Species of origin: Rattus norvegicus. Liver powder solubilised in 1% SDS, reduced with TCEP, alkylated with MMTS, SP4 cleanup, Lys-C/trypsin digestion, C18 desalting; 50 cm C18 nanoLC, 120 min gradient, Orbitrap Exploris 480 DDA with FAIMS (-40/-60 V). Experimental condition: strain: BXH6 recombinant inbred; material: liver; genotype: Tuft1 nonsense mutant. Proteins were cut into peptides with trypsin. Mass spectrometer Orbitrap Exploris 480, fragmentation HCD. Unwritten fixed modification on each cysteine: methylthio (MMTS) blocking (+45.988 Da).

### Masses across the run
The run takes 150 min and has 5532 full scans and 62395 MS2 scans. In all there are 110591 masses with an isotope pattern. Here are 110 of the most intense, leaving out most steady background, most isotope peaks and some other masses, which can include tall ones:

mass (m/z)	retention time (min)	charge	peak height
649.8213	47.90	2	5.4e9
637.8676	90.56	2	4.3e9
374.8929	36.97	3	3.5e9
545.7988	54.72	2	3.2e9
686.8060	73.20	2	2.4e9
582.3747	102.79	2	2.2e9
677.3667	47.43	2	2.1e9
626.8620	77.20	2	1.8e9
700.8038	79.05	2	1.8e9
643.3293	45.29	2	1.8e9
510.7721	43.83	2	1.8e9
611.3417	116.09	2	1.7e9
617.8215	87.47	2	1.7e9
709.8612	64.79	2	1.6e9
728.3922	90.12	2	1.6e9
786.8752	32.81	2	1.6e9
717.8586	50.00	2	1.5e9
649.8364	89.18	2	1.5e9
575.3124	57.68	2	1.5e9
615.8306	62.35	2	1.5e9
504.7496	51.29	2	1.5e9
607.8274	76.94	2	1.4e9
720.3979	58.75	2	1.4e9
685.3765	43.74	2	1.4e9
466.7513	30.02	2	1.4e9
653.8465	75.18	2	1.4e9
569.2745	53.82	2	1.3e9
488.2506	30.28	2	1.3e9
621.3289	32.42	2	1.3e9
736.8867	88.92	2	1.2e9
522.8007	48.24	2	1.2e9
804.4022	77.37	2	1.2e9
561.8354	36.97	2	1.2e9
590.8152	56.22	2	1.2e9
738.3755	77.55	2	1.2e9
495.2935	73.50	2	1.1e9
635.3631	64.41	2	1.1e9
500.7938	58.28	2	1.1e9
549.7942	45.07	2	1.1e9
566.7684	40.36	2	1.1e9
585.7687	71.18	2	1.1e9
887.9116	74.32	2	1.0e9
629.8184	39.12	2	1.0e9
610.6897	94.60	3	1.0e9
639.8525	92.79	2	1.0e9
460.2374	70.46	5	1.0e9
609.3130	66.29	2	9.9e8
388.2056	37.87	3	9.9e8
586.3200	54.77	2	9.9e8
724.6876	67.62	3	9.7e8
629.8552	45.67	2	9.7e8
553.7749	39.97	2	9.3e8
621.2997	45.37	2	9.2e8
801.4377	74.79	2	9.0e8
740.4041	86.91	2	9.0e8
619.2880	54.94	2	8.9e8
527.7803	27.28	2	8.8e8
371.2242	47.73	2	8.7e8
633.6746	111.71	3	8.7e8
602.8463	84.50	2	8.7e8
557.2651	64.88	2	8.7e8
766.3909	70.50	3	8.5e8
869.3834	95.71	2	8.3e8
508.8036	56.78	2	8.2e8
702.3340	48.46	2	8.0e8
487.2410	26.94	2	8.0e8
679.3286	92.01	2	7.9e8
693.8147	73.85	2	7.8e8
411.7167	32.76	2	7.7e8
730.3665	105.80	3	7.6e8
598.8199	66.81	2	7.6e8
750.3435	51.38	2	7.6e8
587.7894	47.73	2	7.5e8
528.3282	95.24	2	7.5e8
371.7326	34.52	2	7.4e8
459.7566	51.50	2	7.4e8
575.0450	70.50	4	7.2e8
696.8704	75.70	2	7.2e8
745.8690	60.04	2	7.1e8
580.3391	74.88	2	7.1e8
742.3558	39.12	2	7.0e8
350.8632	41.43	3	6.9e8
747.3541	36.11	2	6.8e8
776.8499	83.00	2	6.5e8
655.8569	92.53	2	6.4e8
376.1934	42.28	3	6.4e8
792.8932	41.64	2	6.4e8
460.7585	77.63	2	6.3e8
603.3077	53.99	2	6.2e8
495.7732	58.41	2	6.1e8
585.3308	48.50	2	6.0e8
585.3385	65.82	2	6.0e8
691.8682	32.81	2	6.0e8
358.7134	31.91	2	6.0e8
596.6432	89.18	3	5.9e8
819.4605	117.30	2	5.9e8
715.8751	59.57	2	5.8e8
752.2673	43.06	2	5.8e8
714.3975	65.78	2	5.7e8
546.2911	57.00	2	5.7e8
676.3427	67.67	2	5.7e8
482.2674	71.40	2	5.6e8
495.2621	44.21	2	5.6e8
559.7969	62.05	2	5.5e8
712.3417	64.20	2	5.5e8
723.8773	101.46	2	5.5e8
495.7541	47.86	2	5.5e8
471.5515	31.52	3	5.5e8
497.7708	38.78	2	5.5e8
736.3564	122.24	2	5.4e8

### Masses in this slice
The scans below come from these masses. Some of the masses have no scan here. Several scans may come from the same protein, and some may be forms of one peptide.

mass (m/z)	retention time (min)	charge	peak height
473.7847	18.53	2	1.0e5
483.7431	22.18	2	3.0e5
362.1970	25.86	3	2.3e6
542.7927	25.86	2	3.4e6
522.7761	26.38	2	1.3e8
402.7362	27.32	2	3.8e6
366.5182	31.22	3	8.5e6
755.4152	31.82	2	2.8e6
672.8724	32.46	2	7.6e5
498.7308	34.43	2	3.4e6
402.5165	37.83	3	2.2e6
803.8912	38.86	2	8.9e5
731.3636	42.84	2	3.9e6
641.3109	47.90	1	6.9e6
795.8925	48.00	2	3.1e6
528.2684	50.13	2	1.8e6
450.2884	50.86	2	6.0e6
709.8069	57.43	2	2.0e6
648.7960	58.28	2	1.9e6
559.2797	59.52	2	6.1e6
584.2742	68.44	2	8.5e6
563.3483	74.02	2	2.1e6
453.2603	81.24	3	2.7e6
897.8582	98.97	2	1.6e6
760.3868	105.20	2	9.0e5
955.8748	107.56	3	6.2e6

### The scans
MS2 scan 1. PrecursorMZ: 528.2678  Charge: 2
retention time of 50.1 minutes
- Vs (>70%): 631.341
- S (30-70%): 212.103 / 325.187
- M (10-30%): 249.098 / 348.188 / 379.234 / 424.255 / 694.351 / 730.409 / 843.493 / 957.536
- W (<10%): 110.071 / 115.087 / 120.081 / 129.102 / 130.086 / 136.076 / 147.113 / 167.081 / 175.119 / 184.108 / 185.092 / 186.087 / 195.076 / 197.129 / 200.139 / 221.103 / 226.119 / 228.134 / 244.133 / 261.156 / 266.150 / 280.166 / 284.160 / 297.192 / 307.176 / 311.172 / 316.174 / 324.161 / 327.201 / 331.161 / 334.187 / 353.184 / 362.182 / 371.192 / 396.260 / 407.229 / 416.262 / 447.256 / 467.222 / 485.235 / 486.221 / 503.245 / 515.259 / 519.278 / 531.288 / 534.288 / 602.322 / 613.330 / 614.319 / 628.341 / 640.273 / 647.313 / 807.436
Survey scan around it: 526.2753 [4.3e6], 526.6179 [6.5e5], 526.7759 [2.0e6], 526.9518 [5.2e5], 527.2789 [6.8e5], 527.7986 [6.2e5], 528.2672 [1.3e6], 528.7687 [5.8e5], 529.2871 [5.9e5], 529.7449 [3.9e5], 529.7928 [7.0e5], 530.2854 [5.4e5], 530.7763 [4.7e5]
Fragment ions: 175.119 (y1), 416.262 (y4), 531.288 (y5), 266.150 (y5^2+), 694.351 (y6), 807.436 (y7), 249.098 (b2), 362.182 (b3), 640.273 (b5), 221.103 (a2), 334.187 (a3), 110.071 (immonium H), 136.076 (immonium Y)
Possible sequences:
1. [-17.0265]-QHIYDGALR (confidence 99%)
From: Mannosyl-oligosaccharide glucosidase (Mogs, O88941)

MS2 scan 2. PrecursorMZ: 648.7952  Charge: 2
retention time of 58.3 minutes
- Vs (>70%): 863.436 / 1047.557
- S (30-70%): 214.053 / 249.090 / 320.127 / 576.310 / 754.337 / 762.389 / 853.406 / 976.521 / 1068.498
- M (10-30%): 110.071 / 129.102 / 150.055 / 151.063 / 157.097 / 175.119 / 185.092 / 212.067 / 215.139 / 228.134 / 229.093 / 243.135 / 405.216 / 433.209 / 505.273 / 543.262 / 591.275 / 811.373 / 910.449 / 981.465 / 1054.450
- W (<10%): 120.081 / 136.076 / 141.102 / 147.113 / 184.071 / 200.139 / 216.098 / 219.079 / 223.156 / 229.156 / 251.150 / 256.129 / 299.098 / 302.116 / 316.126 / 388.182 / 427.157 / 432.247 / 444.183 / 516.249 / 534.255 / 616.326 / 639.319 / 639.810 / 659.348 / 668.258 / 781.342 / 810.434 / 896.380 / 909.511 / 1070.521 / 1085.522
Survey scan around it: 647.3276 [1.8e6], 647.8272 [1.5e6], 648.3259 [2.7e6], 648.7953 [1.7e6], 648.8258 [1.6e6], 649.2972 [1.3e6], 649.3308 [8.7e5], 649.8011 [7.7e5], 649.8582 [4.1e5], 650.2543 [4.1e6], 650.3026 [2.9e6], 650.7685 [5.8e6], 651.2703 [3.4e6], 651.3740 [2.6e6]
Fragment ions: 147.113 (y1), 432.247 (y4), 896.380 (y8), 1054.450 (y10), 243.135 (b2), 129.102 (y1-H2O), 215.139 (a2)
Possible sequences:
1. LEGTDLSCPTSK (confidence 90%)
From: A-kinase anchor protein 13 (Akap13, F1M3G7)

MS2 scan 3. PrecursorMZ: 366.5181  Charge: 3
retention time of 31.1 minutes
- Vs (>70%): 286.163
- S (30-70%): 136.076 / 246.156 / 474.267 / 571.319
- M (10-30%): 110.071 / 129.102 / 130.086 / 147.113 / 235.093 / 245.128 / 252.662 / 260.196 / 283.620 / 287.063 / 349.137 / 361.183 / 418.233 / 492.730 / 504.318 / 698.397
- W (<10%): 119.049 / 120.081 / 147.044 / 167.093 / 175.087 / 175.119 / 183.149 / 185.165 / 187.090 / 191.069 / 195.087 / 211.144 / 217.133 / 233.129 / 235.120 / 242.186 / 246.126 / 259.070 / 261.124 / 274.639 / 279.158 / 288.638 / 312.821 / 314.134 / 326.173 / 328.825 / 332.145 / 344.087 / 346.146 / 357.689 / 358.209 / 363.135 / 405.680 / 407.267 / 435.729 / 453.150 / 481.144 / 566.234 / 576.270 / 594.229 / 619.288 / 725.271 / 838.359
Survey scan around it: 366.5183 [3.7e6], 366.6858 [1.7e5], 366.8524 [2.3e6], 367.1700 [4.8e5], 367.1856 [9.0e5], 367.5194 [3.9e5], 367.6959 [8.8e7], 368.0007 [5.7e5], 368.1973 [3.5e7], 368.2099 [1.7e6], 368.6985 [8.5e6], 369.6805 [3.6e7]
Fragment ions: 147.113 (y1), 260.196 (y2), 407.267 (y3), 504.318 (y4), 252.662 (y4^2+), 698.397 (y6), 418.233 (y7^2+), 279.158 (y7^3+), 492.730 (y8^2+), 328.825 (y8^3+), 594.229 (b5), 346.146 (b6^2+), 838.359 (b7), 129.102 (y1-H2O), 130.086 (y1-NH3), 242.186 (y2-H2O), 235.093 (a2), 566.234 (a5), 332.145 (int. HGH), 344.087 (int. CHG), 481.144 (int. CHGH), 110.071 (immonium H), 120.081 (immonium F)
Possible sequences:
1. LCHGHPFLK (confidence 99%)
From: Acetyl-coenzyme A thioesterase (Acot12, Q99NB7)

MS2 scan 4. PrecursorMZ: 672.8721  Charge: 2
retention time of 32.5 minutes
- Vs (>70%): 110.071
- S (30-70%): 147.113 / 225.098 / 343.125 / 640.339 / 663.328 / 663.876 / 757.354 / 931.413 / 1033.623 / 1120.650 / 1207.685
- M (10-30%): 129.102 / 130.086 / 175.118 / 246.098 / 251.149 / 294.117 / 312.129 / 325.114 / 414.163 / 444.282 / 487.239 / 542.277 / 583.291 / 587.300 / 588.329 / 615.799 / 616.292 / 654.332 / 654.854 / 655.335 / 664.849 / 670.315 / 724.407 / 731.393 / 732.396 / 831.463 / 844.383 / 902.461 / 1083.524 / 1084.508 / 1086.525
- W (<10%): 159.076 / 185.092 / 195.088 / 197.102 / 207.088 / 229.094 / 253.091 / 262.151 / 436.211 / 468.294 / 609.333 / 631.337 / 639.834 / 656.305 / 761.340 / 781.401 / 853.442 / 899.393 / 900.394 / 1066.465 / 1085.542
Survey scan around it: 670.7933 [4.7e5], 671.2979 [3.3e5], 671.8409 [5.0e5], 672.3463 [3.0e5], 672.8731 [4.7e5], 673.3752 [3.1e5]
Fragment ions: 175.118 (y1), 468.294 (y4), 724.407 (y6), 1033.623 (y9), 1120.650 (y10), 1207.685 (y11), 225.098 (b2), 312.129 (b3), 207.088 (b2-H2O), 294.117 (b3-H2O), 731.393 (b7-H2O), 197.102 (a2), 663.876 (parent-H2O^2+), 110.071 (immonium H)
Possible sequences:
1. HSSPLVQQPVPR (confidence 99%)
From: Kinesin family member 13B (Kif13b, A0ABK0LK29)

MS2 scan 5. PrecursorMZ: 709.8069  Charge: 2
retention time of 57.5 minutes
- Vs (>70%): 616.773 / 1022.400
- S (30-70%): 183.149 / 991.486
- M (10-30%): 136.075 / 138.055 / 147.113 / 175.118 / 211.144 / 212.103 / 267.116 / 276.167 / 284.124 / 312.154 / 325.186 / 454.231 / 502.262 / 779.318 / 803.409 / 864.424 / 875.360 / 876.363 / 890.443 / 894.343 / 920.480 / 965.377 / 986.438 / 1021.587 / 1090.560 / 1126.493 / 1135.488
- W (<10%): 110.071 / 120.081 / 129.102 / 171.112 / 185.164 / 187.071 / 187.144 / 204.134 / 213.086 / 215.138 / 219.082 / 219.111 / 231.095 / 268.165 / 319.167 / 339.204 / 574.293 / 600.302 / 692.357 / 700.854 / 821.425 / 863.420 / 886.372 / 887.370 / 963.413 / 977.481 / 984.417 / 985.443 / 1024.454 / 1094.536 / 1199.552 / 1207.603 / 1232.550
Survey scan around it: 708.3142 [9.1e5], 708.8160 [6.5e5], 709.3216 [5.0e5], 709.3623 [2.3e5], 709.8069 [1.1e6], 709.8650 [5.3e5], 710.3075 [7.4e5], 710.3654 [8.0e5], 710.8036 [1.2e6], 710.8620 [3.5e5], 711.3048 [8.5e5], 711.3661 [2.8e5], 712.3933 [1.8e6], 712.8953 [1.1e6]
Fragment ions: 175.118 (y1), 276.167 (y2), 502.262 (y4), 779.318 (y6), 894.343 (y7), 965.377 (y8), 1022.400 (y9), 1135.488 (y10), 1232.550 (y11), 616.773 (y11^2+), 187.071 (b2), 284.124 (b3), 454.231 (b5), 268.165 (int. PLG), 339.204 (int. PLGA)
Possible sequences:
1. ADPLGADCQPETR (confidence 99%)
From: Heparan-alpha-glucosaminide N-acetyltransferase (Hgsnat, A0A8I5ZT54)

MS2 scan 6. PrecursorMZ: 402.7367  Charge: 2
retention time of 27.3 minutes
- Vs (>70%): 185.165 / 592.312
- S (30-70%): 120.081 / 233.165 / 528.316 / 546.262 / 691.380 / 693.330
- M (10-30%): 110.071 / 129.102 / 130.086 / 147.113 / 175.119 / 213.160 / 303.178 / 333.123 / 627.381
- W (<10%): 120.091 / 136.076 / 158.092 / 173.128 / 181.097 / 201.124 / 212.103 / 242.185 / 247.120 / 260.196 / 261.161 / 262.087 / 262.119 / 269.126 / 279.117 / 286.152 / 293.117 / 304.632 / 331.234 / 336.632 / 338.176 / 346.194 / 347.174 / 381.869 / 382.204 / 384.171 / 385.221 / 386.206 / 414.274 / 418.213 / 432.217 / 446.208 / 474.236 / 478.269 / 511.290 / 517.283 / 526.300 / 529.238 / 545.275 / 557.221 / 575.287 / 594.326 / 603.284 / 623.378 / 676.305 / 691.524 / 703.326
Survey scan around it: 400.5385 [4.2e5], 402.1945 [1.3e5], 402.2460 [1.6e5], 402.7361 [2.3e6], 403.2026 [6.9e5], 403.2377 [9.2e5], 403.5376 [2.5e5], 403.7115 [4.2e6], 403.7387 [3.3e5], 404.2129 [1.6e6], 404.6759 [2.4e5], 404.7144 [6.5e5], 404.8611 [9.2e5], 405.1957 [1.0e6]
Fragment ions: 147.113 (y1), 260.196 (y2), 331.234 (y3), 478.269 (y4), 592.312 (y5), 691.380 (y6), 346.194 (y6^2+), 213.160 (b2), 474.236 (b4), 545.275 (b5), 129.102 (y1-H2O), 130.086 (y1-NH3), 242.185 (y2-H2O), 414.274 (y4-CH4SO), 528.316 (y5-CH4SO), 575.287 (y5-NH3), 627.381 (y6-CH4SO), 185.165 (a2), 517.283 (a5), 333.123 (int. NM[+15.9949]A), 446.208 (int. NM[+15.9949]AL)
Possible sequences:
1. LVNM[+15.9949]ALK (confidence 99%)
From: Dehydrogenase/reductase SDR family member 4 (Dhrs4, Q8VID1)

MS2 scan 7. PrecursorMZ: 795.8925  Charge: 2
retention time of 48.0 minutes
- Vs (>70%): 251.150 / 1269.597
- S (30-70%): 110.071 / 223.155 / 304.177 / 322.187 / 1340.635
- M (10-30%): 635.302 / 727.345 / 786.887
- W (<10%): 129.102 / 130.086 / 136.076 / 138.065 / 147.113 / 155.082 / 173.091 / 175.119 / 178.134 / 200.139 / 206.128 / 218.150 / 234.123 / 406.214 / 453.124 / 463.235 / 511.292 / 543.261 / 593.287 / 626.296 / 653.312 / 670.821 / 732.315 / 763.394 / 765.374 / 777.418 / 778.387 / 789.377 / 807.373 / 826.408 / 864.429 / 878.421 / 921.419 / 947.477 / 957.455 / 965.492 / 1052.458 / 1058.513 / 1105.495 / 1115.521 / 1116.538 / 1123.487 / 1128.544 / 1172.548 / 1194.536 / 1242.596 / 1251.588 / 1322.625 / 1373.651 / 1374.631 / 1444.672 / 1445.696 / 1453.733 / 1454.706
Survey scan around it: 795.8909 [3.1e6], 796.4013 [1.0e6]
Fragment ions: 147.113 (y1), 218.150 (y2), 406.214 (y4), 463.235 (y5), 626.296 (y6), 727.345 (y7), 826.408 (y8), 957.455 (y9), 1058.513 (y10), 1115.521 (y11), 1172.548 (y12), 1269.597 (y13), 635.302 (y13^2+), 1340.635 (y14), 670.821 (y14^2+), 1453.733 (y15), 251.150 (b2), 322.187 (b3), 765.374 (b8), 864.429 (b9), 965.492 (b10), 1128.544 (b11), 593.287 (b12^2+), 1242.596 (b13), 1373.651 (b14), 1444.672 (b15), 129.102 (y1-H2O), 130.086 (y1-NH3), 200.139 (y2-H2O), 1251.588 (y13-H2O), 1322.625 (y14-H2O), 304.177 (b3-H2O), 947.477 (b10-H2O), 223.155 (a2), 786.887 (parent-H2O^2+), 155.082 (int. PG), 543.261 (int. PGGTMV), 110.071 (immonium H), 136.076 (immonium Y)
Possible sequences:
1. HLAPGGTMVTYGGMAK (confidence 99%)
From: Enoyl-[acyl-carrier-protein] reductase, mitochondrial (Mecr, Q9Z311)

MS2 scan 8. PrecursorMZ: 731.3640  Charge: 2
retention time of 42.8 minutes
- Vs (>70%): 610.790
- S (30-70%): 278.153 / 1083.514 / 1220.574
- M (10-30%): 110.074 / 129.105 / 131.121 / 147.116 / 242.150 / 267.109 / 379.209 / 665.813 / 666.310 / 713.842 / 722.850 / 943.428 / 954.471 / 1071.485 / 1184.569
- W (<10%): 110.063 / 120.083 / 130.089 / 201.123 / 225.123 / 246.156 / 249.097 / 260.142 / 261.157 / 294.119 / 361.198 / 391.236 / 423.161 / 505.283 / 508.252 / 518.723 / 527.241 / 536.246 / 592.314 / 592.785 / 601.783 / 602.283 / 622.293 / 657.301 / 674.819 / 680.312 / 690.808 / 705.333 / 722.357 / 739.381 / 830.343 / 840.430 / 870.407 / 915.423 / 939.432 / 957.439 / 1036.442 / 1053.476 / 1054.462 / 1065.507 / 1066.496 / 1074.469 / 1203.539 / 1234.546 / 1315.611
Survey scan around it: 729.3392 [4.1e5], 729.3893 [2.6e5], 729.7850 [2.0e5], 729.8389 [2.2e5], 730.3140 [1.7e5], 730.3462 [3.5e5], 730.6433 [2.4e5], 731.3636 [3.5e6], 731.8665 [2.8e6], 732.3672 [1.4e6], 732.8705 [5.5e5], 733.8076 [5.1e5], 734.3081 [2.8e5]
Fragment ions: 278.153 (y2), 391.236 (y3), 505.283 (y4), 592.314 (y5), 739.381 (y6), 840.430 (y7), 954.471 (y8), 1083.514 (y9), 1220.574 (y10), 610.790 (y10^2+), 674.819 (y11^2+), 242.150 (b2), 379.209 (b3), 508.252 (b4), 622.293 (b5), 870.407 (b7), 957.439 (b8), 1071.485 (b9), 536.246 (b9^2+), 1184.569 (b10), 592.785 (b10^2+), 1315.611 (b11), 260.142 (y2-H2O), 1065.507 (y9-H2O), 1066.496 (y9-NH3), 1203.539 (y10-NH3), 601.783 (y10-H2O^2+), 602.283 (y10-NH3^2+), 665.813 (y11-H2O^2+), 666.310 (y11-NH3^2+), 225.123 (b2-NH3), 361.198 (b3-H2O), 705.333 (b6-H2O), 939.432 (b8-H2O), 1053.476 (b9-H2O), 1054.462 (b9-NH3), 527.241 (b9-H2O^2+), 722.357 (parent-H2O^2+), 722.850 (parent-NH3^2+), 249.097 (int. HE-H2O), 267.109 (int. HE)
Possible sequences:
1. LQHENTFSNIMK (confidence 99%)
From: Acetyl-coenzyme A thioesterase (Acot12, Q99NB7)

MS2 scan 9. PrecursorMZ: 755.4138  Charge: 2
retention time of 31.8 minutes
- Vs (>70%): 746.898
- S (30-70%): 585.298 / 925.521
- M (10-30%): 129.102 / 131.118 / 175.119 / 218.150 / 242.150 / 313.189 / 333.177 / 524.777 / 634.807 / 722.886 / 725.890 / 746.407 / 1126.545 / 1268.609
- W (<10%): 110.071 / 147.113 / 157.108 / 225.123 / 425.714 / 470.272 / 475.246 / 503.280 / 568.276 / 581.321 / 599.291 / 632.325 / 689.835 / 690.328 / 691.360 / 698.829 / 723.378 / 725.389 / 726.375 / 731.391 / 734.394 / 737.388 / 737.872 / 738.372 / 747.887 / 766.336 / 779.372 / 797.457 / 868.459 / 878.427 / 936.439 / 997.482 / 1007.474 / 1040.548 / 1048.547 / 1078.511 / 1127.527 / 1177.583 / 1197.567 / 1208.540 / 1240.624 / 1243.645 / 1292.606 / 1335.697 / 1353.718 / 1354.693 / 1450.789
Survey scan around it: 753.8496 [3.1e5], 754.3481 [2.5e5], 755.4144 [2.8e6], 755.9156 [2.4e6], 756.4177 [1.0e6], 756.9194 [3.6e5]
Fragment ions: 175.119 (y1), 797.457 (y7), 925.521 (y9), 1040.548 (y10), 1240.624 (y12), 1353.718 (y13), 470.272 (b4), 585.298 (b5), 425.714 (b8^2+), 475.246 (b9^2+), 1048.547 (b10), 524.777 (b10^2+), 581.321 (b11^2+), 1335.697 (b13), 157.108 (y1-H2O), 568.276 (b5-NH3), 746.407 (parent-H2O^2+), 746.898 (parent-NH3^2+), 110.071 (immonium H)
Possible sequences:
1. RLAEDGAHVVISSR (confidence 99%)
From: Dehydrogenase/reductase SDR family member 4 (Dhrs4, Q8VID1)

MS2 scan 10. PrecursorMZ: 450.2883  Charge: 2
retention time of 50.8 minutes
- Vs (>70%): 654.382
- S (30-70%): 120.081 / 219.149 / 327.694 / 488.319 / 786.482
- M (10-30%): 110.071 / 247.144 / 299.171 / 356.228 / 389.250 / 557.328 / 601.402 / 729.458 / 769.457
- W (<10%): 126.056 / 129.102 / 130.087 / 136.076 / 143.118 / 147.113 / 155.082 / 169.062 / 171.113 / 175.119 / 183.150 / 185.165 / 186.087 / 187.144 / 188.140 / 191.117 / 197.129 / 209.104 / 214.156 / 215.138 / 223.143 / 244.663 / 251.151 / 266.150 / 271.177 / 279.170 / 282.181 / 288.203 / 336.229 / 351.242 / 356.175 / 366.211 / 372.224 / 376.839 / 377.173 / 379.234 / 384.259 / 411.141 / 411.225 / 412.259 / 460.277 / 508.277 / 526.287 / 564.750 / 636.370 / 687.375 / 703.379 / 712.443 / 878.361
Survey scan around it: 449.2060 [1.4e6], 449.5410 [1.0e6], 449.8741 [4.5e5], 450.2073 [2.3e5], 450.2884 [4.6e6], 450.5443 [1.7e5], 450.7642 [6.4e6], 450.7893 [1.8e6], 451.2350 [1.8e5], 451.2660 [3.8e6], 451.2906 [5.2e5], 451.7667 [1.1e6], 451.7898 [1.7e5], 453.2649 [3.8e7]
Fragment ions: 175.119 (y1), 288.203 (y2), 389.250 (y3), 488.319 (y4), 244.663 (y4^2+), 601.402 (y5), 729.458 (y6), 786.482 (y7), 171.113 (b2), 299.171 (b3), 412.259 (b4), 372.224 (y3-NH3), 356.228 (y6-H2O^2+), 769.457 (y7-NH3), 143.118 (a2), 271.177 (a3), 384.259 (a4)
Possible sequences:
1. IGQIVTIR (confidence 99%)
From: Acetyl-coenzyme A thioesterase (Acot12, Q99NB7)

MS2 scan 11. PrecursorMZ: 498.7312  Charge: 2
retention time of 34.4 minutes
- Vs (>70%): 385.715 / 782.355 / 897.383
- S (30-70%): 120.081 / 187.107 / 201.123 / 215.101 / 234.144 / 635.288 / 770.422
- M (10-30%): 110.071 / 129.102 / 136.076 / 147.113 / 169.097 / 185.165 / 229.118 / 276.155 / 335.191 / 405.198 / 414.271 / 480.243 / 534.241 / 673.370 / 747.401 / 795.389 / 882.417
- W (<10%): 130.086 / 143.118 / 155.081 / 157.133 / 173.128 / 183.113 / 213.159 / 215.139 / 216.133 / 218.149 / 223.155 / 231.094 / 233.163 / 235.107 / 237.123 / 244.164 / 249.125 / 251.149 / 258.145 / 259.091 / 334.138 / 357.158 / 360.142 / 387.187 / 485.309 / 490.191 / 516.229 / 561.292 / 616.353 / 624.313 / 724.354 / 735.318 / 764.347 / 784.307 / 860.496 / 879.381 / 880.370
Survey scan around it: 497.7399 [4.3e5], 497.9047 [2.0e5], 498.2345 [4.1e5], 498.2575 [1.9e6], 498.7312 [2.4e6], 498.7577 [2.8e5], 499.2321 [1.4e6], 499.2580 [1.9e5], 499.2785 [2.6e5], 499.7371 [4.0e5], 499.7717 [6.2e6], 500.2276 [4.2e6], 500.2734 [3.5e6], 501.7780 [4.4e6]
Fragment ions: 147.113 (y1), 276.155 (y2), 405.198 (y3), 534.241 (y4), 635.288 (y5), 782.355 (y6), 897.383 (y7), 215.101 (b2), 129.102 (y1-H2O), 130.086 (y1-NH3), 258.145 (y2-H2O), 387.187 (y3-H2O), 516.229 (y4-H2O), 764.347 (y6-H2O), 187.107 (a2), 249.125 (int. FT), 259.091 (int. EE), 360.142 (int. TEE), 120.081 (immonium F)
Possible sequences:
1. VDFTEEEK (confidence 99%)
From: Acylcarnitine hydrolase (Ces2c, O70631)
Probable co-eluting peptide: LSAYVDEAK [z=2] - 201.123 (b2), 218.149 (y2), 561.292 (y5), 724.354 (y6), 795.389 (y7), 882.417 (y8)

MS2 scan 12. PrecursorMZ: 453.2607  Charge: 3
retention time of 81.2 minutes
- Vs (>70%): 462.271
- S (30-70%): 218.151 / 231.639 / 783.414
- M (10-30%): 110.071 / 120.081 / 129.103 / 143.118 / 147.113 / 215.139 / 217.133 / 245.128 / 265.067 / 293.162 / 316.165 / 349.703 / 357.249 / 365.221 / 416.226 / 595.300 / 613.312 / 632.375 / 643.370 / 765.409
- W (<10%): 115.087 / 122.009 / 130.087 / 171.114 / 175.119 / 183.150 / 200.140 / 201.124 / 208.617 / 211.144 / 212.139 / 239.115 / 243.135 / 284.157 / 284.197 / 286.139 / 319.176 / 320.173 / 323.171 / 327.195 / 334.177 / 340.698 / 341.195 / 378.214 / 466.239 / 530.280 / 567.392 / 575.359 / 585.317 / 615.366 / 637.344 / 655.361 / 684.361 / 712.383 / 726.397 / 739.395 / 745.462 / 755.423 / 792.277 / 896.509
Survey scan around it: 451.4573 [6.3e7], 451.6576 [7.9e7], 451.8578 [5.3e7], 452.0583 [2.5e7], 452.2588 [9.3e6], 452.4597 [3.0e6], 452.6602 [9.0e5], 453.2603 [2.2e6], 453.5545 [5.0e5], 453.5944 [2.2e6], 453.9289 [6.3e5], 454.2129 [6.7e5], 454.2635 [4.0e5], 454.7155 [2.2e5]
Fragment ions: 147.113 (y1), 218.151 (y2), 365.221 (y3), 462.271 (y4), 231.639 (y4^2+), 575.359 (y5), 632.375 (y6), 745.462 (y7), 615.366 (y11^2+), 466.239 (b5), 613.312 (b6), 726.397 (b7), 783.414 (b8), 896.509 (b9), 129.103 (y1-H2O), 130.087 (y1-NH3), 201.124 (y2-NH3), 595.300 (b6-H2O), 765.409 (b8-H2O), 200.140 (a3), 585.317 (a6), 755.423 (a8), 143.118 (int. LG-CO), 171.114 (int. LG), 183.150 (int. IP-CO), 211.144 (int. IP), 217.133 (int. PF-CO), 239.115 (int. HT), 245.128 (int. PF), 284.197 (int. LGI), 316.165 (int. PFA), 110.071 (immonium H), 120.081 (immonium F)
Possible sequences:
1. AGVHTFLGIPFAK (confidence 99%)
From: Acylcarnitine hydrolase (Ces2c, O70631)

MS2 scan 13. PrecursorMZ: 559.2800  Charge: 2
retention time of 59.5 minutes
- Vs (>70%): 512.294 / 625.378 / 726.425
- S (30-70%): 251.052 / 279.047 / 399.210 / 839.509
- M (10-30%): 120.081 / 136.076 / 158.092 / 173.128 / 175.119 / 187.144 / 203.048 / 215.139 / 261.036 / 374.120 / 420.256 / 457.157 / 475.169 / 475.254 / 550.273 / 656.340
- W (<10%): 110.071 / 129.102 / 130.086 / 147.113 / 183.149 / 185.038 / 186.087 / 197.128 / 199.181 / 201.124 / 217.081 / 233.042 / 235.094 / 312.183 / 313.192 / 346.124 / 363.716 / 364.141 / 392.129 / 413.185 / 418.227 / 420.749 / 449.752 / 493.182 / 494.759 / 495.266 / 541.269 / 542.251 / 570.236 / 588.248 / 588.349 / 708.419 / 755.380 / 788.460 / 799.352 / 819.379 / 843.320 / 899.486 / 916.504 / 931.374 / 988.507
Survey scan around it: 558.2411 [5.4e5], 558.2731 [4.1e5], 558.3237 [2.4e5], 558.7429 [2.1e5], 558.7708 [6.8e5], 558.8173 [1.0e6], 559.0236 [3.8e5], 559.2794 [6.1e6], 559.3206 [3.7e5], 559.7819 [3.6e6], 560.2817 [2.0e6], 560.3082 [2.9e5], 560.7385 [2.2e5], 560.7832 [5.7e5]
Fragment ions: 175.119 (y1), 399.210 (y3), 512.294 (y4), 625.378 (y5), 313.192 (y5^2+), 726.425 (y6), 363.716 (y6^2+), 839.509 (y7), 420.256 (y7^2+), 988.507 (y8), 494.759 (y8^2+), 279.047 (b2), 392.129 (b3), 493.182 (b4), 158.092 (y1-NH3), 495.266 (y4-NH3), 708.419 (y6-H2O), 261.036 (b2-H2O), 374.120 (b3-H2O), 475.169 (b4-H2O), 588.248 (b5-H2O), 251.052 (a2), 550.273 (parent-H2O^2+), 173.128 (int. LS-CO), 187.144 (int. LT-CO), 197.128 (int. LT-H2O), 201.124 (int. LS), 215.139 (int. LT), 110.071 (immonium H)
Possible sequences:
1. ECLTLLSHR (confidence 99%)
From: Metaxin-1 (Mtx1, A0A0G2JU49)

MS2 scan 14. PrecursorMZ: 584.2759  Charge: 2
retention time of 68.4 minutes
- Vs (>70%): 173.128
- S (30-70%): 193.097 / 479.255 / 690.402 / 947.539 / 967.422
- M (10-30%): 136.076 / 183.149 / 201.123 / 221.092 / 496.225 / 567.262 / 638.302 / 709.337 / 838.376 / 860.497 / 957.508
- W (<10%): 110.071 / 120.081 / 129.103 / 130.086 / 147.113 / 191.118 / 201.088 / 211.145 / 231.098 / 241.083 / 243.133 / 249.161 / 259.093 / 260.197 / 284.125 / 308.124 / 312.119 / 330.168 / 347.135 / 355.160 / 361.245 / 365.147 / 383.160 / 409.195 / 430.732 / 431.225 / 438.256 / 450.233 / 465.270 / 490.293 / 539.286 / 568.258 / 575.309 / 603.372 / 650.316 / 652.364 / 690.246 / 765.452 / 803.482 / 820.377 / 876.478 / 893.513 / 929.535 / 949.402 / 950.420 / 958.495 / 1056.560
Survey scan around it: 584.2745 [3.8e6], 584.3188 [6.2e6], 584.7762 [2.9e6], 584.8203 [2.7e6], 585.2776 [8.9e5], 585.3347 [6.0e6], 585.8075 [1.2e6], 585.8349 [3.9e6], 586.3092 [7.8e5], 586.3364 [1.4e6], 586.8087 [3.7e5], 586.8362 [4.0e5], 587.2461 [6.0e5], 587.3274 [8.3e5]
Fragment ions: 147.113 (y1), 260.197 (y2), 409.195 (y3), 496.225 (y4), 567.262 (y5), 638.302 (y6), 709.337 (y7), 838.376 (y8), 967.422 (y9), 201.123 (b2), 330.168 (b3), 129.103 (y1-H2O), 130.086 (y1-NH3), 820.377 (y8-H2O), 173.128 (a2), 201.088 (int. EA), 231.098 (int. EE-CO), 241.083 (int. EE-H2O), 243.133 (int. IE), 259.093 (int. EE)
Possible sequences:
1. SIEEAAASCIK (confidence 99%)
From: Acetyl-coenzyme A thioesterase (Acot12, Q99NB7)
Probable co-eluting peptide: GYSGISLETLK [z=2] - 221.092 (b2), 308.124 (b3), 361.245 (y3), 365.147 (b4), 603.372 (y5), 690.402 (y6), 803.482 (y7), 947.539 (y9)

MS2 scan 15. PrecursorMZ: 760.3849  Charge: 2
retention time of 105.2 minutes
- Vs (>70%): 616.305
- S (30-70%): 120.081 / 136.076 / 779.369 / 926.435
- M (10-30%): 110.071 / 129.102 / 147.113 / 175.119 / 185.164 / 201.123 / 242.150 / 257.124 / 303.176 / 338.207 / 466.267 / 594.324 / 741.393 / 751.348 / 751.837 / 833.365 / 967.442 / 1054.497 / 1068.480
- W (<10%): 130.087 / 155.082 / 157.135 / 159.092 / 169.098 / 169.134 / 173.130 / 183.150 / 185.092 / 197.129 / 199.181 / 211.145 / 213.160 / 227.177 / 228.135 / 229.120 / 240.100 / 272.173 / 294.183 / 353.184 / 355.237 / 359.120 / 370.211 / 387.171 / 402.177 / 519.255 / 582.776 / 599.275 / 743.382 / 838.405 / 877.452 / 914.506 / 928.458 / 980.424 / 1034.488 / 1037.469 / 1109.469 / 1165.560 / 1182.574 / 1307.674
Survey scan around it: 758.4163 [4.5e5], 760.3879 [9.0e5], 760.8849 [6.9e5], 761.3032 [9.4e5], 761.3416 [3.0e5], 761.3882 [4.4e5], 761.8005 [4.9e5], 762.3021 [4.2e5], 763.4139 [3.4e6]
Fragment ions: 175.119 (y1), 303.176 (y2), 519.255 (y4), 616.305 (y5), 779.369 (y6), 926.435 (y7), 1054.497 (y8), 338.207 (b3), 466.267 (b4), 594.324 (b5), 741.393 (b6), 599.275 (y5-NH3), 1037.469 (y8-NH3), 582.776 (y9-H2O^2+), 197.129 (a2), 185.092 (int. PS), 199.181 (int. LL-CO), 227.177 (int. LL), 242.150 (int. LQ), 257.124 (int. QQ), 370.211 (int. LQQ), 120.081 (immonium F), 136.076 (immonium Y)
Possible sequences:
1. [-17.0265]-QLLQQFYPSEQR (confidence 99%)
From: Acyl-CoA synthetase family member 3 (Acsf3, D3ZUX7)

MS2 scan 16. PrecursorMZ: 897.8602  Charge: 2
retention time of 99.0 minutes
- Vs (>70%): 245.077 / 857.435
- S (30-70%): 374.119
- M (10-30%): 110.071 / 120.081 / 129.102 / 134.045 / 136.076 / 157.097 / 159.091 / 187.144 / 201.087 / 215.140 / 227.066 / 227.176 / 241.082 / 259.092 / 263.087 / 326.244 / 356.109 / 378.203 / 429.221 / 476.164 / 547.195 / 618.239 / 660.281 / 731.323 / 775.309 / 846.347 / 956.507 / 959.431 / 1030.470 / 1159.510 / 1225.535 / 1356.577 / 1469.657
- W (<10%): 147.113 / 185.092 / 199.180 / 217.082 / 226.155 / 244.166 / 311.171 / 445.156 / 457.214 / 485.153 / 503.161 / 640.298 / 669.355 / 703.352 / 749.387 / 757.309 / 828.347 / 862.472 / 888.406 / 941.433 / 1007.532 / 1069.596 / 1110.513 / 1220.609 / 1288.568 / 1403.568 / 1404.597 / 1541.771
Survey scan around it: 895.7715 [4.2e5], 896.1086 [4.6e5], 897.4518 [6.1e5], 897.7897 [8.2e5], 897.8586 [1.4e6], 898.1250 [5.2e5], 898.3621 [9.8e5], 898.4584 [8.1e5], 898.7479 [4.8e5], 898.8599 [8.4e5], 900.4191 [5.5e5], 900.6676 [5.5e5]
Fragment ions: 134.045 (y1), 263.087 (y2), 547.195 (b5), 618.239 (b6), 731.323 (b7), 846.347 (b8), 959.431 (b9), 1030.470 (b10), 1159.510 (b11), 1288.568 (b12), 1403.568 (b13), 245.077 (y2-H2O), 374.119 (y3-H2O), 828.347 (b8-H2O), 941.433 (b9-H2O), 445.156 (int. AEED), 476.164 (int. PCTQ), 503.161 (int. EEDE), 660.281 (int. PCTQAL)
Possible sequences:
1. APCTQALDLAEEDEED (confidence 99%)
From: Metaxin-1 (Mtx1, A0A0G2JU49)

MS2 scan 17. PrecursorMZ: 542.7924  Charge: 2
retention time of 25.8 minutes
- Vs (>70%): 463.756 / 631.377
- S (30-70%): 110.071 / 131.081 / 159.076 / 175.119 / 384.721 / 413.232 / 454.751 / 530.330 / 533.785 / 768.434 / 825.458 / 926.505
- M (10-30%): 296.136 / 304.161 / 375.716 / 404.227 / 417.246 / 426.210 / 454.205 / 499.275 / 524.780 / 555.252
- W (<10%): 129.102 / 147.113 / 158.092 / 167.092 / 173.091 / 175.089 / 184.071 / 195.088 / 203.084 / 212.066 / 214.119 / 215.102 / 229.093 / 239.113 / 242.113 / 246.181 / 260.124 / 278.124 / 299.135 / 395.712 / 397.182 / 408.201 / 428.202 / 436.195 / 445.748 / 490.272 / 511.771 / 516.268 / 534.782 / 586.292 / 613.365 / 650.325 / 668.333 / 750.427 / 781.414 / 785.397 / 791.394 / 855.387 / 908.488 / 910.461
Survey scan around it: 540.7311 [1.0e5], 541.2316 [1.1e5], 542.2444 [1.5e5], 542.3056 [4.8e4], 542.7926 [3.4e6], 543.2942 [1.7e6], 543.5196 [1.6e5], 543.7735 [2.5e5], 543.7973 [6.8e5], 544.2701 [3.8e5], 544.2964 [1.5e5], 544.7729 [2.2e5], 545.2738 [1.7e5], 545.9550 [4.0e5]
Fragment ions: 175.119 (y1), 304.161 (y2), 417.246 (y3), 530.330 (y4), 631.377 (y5), 768.434 (y6), 384.721 (y6^2+), 825.458 (y7), 413.232 (y7^2+), 926.505 (y8), 463.756 (y8^2+), 499.275 (y9^2+), 159.076 (b2), 260.124 (b3), 454.205 (b5), 555.252 (b6), 668.333 (b7), 781.414 (b8), 910.461 (b9), 158.092 (y1-NH3), 613.365 (y5-H2O), 750.427 (y6-H2O), 375.716 (y6-H2O^2+), 404.227 (y7-H2O^2+), 908.488 (y8-H2O), 454.751 (y8-H2O^2+), 490.272 (y9-H2O^2+), 242.113 (b3-H2O), 299.135 (b4-H2O), 436.195 (b5-H2O), 650.325 (b7-H2O), 131.081 (a2), 426.210 (a5), 533.785 (parent-H2O^2+), 167.092 (int. GH-CO), 173.091 (int. AT), 195.088 (int. GH), 239.113 (int. HT), 278.124 (int. TGH-H2O), 296.136 (int. TGH), 397.182 (int. TGHT), 110.071 (immonium H)
Possible sequences:
1. SATGHTLLER (confidence 99%)
From: Acyl-CoA synthetase family member 3 (Acsf3, D3ZUX7)

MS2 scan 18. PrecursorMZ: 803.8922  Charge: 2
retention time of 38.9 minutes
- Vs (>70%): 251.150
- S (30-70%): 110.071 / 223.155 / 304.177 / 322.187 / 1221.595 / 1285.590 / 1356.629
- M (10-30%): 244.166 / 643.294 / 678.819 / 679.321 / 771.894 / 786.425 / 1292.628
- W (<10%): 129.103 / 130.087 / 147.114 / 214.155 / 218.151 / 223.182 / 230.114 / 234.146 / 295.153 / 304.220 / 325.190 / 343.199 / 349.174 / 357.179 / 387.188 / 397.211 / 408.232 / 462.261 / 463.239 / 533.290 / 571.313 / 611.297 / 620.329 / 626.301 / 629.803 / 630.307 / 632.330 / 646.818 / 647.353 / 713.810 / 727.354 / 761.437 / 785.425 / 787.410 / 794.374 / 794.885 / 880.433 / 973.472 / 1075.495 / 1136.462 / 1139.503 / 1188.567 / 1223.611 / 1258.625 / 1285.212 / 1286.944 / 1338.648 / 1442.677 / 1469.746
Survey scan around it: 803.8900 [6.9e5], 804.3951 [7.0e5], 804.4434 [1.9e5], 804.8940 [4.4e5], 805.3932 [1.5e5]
Relative to scan 7, this peptide measures about 16.00 Da heavier. The peaks in common include scan 7's b2, b3, y1, y2, y5, y6 and y7. Moved by the same mass, divided by the ion's charge: scan 7's b9 to 880.433, y13 to 1285.590, y13^2+ to 643.294, y14 to 1356.629, y14^2+ to 678.819.
Fragment ions: 147.114 (y1), 218.151 (y2), 463.239 (y5), 626.301 (y6), 727.354 (y7), 1285.590 (y13), 643.294 (y13^2+), 1356.629 (y14), 678.819 (y14^2+), 251.150 (b2), 322.187 (b3), 533.290 (b6), 880.433 (b9), 629.803 (b13^2+), 129.103 (y1-H2O), 130.087 (y1-NH3), 1221.595 (y13-CH4SO), 1292.628 (y14-CH4SO), 646.818 (y14-CH4SO^2+), 304.177 (b3-H2O), 1442.677 (b15-H2O), 223.155 (a2), 771.894 (parent-CH4SO^2+), 794.885 (parent-H2O^2+), 110.071 (immonium H), 630.307 (b13^2+ isotope), 679.321 (y14^2+ isotope)
Possible sequences:
1. HLAPGGTM[+15.9949]VTYGGMAK (confidence 99%)
From: Enoyl-[acyl-carrier-protein] reductase, mitochondrial (Mecr, Q9Z311)

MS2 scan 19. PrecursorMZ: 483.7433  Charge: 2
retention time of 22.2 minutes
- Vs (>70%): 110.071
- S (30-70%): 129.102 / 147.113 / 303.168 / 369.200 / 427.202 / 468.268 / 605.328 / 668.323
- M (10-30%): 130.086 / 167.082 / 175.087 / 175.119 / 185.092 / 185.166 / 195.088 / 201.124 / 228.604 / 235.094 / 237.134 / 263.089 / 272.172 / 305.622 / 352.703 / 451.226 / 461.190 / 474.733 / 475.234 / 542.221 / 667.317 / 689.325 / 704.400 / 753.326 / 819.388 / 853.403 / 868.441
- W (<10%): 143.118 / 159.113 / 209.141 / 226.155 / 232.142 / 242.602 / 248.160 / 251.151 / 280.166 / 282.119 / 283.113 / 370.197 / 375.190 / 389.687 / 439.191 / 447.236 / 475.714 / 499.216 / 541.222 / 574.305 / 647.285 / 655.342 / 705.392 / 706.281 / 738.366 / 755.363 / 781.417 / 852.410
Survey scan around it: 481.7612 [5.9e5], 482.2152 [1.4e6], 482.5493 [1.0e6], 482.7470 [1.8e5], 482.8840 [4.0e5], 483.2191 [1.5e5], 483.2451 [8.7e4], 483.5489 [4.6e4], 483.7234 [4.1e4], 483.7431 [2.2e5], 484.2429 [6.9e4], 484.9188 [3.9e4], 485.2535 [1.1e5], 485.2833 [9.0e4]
Fragment ions: 175.119 (y1), 232.142 (y2), 369.200 (y3), 468.268 (y4), 605.328 (y5), 303.168 (y5^2+), 704.400 (y6), 352.703 (y6^2+), 853.403 (y7), 427.202 (y7^2+), 263.089 (b2), 499.216 (b4), 235.094 (a2), 474.733 (parent-H2O^2+), 475.234 (parent-NH3^2+), 195.088 (int. HG), 209.141 (int. VH-CO), 237.134 (int. VH), 110.071 (immonium H)
Possible sequences:
1. ICVHVHGR (confidence 99%)
From: Kinesin family member 13B (Kif13b, A0ABK0LK29)

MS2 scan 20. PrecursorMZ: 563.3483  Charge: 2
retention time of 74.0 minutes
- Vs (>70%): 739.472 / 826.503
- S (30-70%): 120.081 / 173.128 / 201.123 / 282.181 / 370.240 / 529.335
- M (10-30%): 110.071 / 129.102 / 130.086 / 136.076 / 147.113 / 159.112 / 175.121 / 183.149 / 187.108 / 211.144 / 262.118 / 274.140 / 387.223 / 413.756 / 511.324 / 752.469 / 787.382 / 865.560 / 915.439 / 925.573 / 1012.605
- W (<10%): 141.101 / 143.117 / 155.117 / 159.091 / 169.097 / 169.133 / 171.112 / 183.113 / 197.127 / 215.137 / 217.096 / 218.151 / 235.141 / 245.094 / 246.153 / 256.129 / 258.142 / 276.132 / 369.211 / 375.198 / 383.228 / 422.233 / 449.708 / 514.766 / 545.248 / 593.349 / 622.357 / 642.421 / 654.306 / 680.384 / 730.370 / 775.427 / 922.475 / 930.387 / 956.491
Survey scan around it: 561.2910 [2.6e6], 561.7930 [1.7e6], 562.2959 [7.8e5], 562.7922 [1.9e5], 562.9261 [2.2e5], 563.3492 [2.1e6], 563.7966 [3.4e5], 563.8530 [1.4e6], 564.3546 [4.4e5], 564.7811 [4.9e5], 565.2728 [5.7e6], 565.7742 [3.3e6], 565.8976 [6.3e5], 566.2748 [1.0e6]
Fragment ions: 147.113 (y1), 218.151 (y2), 529.335 (y5), 642.421 (y6), 739.472 (y7), 370.240 (y7^2+), 826.503 (y8), 413.756 (y8^2+), 925.573 (y9), 1012.605 (y10), 201.123 (b2), 387.223 (b4), 129.102 (y1-H2O), 130.086 (y1-NH3), 511.324 (y5-H2O), 183.113 (b2-H2O), 282.181 (b3-H2O), 369.211 (b4-H2O), 173.128 (a2), 159.112 (int. SV-CO), 169.097 (int. SV-H2O), 183.149 (int. PL-CO), 187.108 (int. SV), 211.144 (int. PL), 256.129 (int. SVS-H2O), 274.140 (int. SVS), 383.228 (int. PTLA)
Possible sequences:
1. LSVSPLPTLAK (confidence 99%)
From: Plexin-B2 (Plxnb2, A6K7K6)

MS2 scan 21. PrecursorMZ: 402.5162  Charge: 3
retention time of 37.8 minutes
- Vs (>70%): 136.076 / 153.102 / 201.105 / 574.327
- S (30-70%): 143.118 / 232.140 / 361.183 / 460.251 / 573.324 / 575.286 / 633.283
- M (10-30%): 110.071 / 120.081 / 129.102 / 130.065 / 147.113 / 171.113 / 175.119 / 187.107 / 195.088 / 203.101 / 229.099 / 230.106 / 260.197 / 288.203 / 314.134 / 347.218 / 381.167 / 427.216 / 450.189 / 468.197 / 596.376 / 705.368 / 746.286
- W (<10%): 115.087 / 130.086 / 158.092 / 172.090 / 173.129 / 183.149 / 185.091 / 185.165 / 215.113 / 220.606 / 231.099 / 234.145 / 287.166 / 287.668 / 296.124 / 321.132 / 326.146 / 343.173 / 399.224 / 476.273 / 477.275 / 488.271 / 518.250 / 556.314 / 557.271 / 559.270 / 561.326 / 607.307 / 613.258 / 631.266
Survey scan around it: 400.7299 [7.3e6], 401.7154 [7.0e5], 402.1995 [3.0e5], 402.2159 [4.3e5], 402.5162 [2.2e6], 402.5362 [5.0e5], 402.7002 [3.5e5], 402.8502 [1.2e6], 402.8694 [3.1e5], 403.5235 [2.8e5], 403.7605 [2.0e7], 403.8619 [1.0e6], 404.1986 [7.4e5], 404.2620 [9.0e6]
Fragment ions: 175.119 (y1), 232.140 (y2), 361.183 (y3), 460.251 (y4), 195.088 (b2), 381.167 (b3), 468.197 (b4), 631.266 (b5), 746.286 (b6), 158.092 (y1-NH3), 215.113 (y2-NH3), 343.173 (y3-H2O), 172.090 (y3-H2O^2+), 557.271 (y5-H2O), 450.189 (b4-H2O), 110.071 (immonium H), 136.076 (immonium Y)
Possible sequences:
1. HGWSYDVEGR (confidence 99%)
From: NADH dehydrogenase [ubiquinone] iron-sulfur protein 4, mitochondrial (Ndufs4, Q5XIF3)

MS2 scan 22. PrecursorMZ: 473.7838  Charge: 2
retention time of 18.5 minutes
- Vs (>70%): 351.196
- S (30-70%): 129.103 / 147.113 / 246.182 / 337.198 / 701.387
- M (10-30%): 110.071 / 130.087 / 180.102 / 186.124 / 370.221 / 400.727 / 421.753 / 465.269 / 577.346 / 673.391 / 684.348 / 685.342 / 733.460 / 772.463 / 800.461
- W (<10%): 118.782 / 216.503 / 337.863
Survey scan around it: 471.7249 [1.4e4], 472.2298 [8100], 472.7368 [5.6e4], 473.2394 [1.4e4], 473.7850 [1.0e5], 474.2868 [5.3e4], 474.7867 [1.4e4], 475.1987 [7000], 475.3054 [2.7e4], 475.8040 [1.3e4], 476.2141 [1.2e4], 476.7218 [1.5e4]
Fragment ions: 147.113 (y1), 246.182 (y2), 577.346 (y5), 370.221 (b3), 701.387 (b6), 351.196 (b6^2+), 800.461 (b7), 400.727 (b7^2+), 129.103 (y1-H2O), 130.087 (y1-NH3), 186.124 (a2), 673.391 (a6), 772.463 (a7), 465.269 (parent-NH3^2+), 110.071 (immonium H)
Possible sequences:
1. NVRPPHVK (confidence 65%)
From: Acylcarnitine hydrolase (Ces2c, O70631), if the peptide is right

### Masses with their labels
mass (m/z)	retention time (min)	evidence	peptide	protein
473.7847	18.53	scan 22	NVRPPHVK (uncertain)	Ces2c, if the peptide is right
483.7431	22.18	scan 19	ICVHVHGR	Kif13b
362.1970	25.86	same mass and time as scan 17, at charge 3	SATGHTLLER	Acsf3
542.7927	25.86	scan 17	SATGHTLLER	Acsf3
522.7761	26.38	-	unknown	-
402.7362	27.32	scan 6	LVNM[+15.9949]ALK	Dhrs4
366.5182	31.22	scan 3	LCHGHPFLK	Acot12
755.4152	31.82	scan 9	RLAEDGAHVVISSR	Dhrs4
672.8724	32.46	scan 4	HSSPLVQQPVPR	Kif13b
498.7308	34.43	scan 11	VDFTEEEK	Ces2c
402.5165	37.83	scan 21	HGWSYDVEGR	Ndufs4
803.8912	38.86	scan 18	HLAPGGTM[+15.9949]VTYGGMAK	Mecr
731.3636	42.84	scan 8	LQHENTFSNIMK	Acot12
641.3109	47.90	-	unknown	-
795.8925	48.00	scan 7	HLAPGGTMVTYGGMAK	Mecr
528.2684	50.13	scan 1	[-17.0265]-QHIYDGALR	Mogs
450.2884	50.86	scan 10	IGQIVTIR	Acot12
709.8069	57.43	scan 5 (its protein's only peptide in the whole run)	ADPLGADCQPETR	Hgsnat (rests on one peptide)
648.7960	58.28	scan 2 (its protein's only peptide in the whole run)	LEGTDLSCPTSK	Akap13 (rests on one peptide)
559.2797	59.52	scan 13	ECLTLLSHR	Mtx1
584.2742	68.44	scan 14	SIEEAAASCIK	Acot12
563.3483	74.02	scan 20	LSVSPLPTLAK	Plxnb2
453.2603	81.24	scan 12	AGVHTFLGIPFAK	Ces2c
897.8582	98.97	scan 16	APCTQALDLAEEDEED	Mtx1
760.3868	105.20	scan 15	[-17.0265]-QLLQQFYPSEQR	Acsf3
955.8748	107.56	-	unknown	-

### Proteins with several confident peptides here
- Scans 3, 8, 10 and 14: 4 peptides of Acetyl-coenzyme A thioesterase (Acot12, Q99NB7). These scans cover residues 68-75, 149-160, 221-229 and 532-542 of its 556 residues.
- Scans 4 and 19: 2 peptides of Kinesin family member 13B (Kif13b, A0ABK0LK29). These scans cover residues 1344-1351 and 1548-1559 of its 1917 residues.
- Scans 6 and 9: 2 peptides of Dehydrogenase/reductase SDR family member 4 (Dhrs4, Q8VID1). These scans cover residues 52-65 and 100-106 of its 279 residues.
- Scans 11 and 12: 2 peptides of Acylcarnitine hydrolase (Ces2c, O70631). These scans cover residues 55-67 and 476-483 of its 561 residues. Scan 22 may belong here too.
- Scans 13 and 16: 2 peptides of Metaxin-1 (Mtx1, A0A0G2JU49). These scans cover residues 330-338 and 457-472 of its 472 residues.
- Scans 15 and 17: 2 peptides of Acyl-CoA synthetase family member 3 (Acsf3, D3ZUX7). These scans cover residues 428-437 and 649-660 of its 666 residues.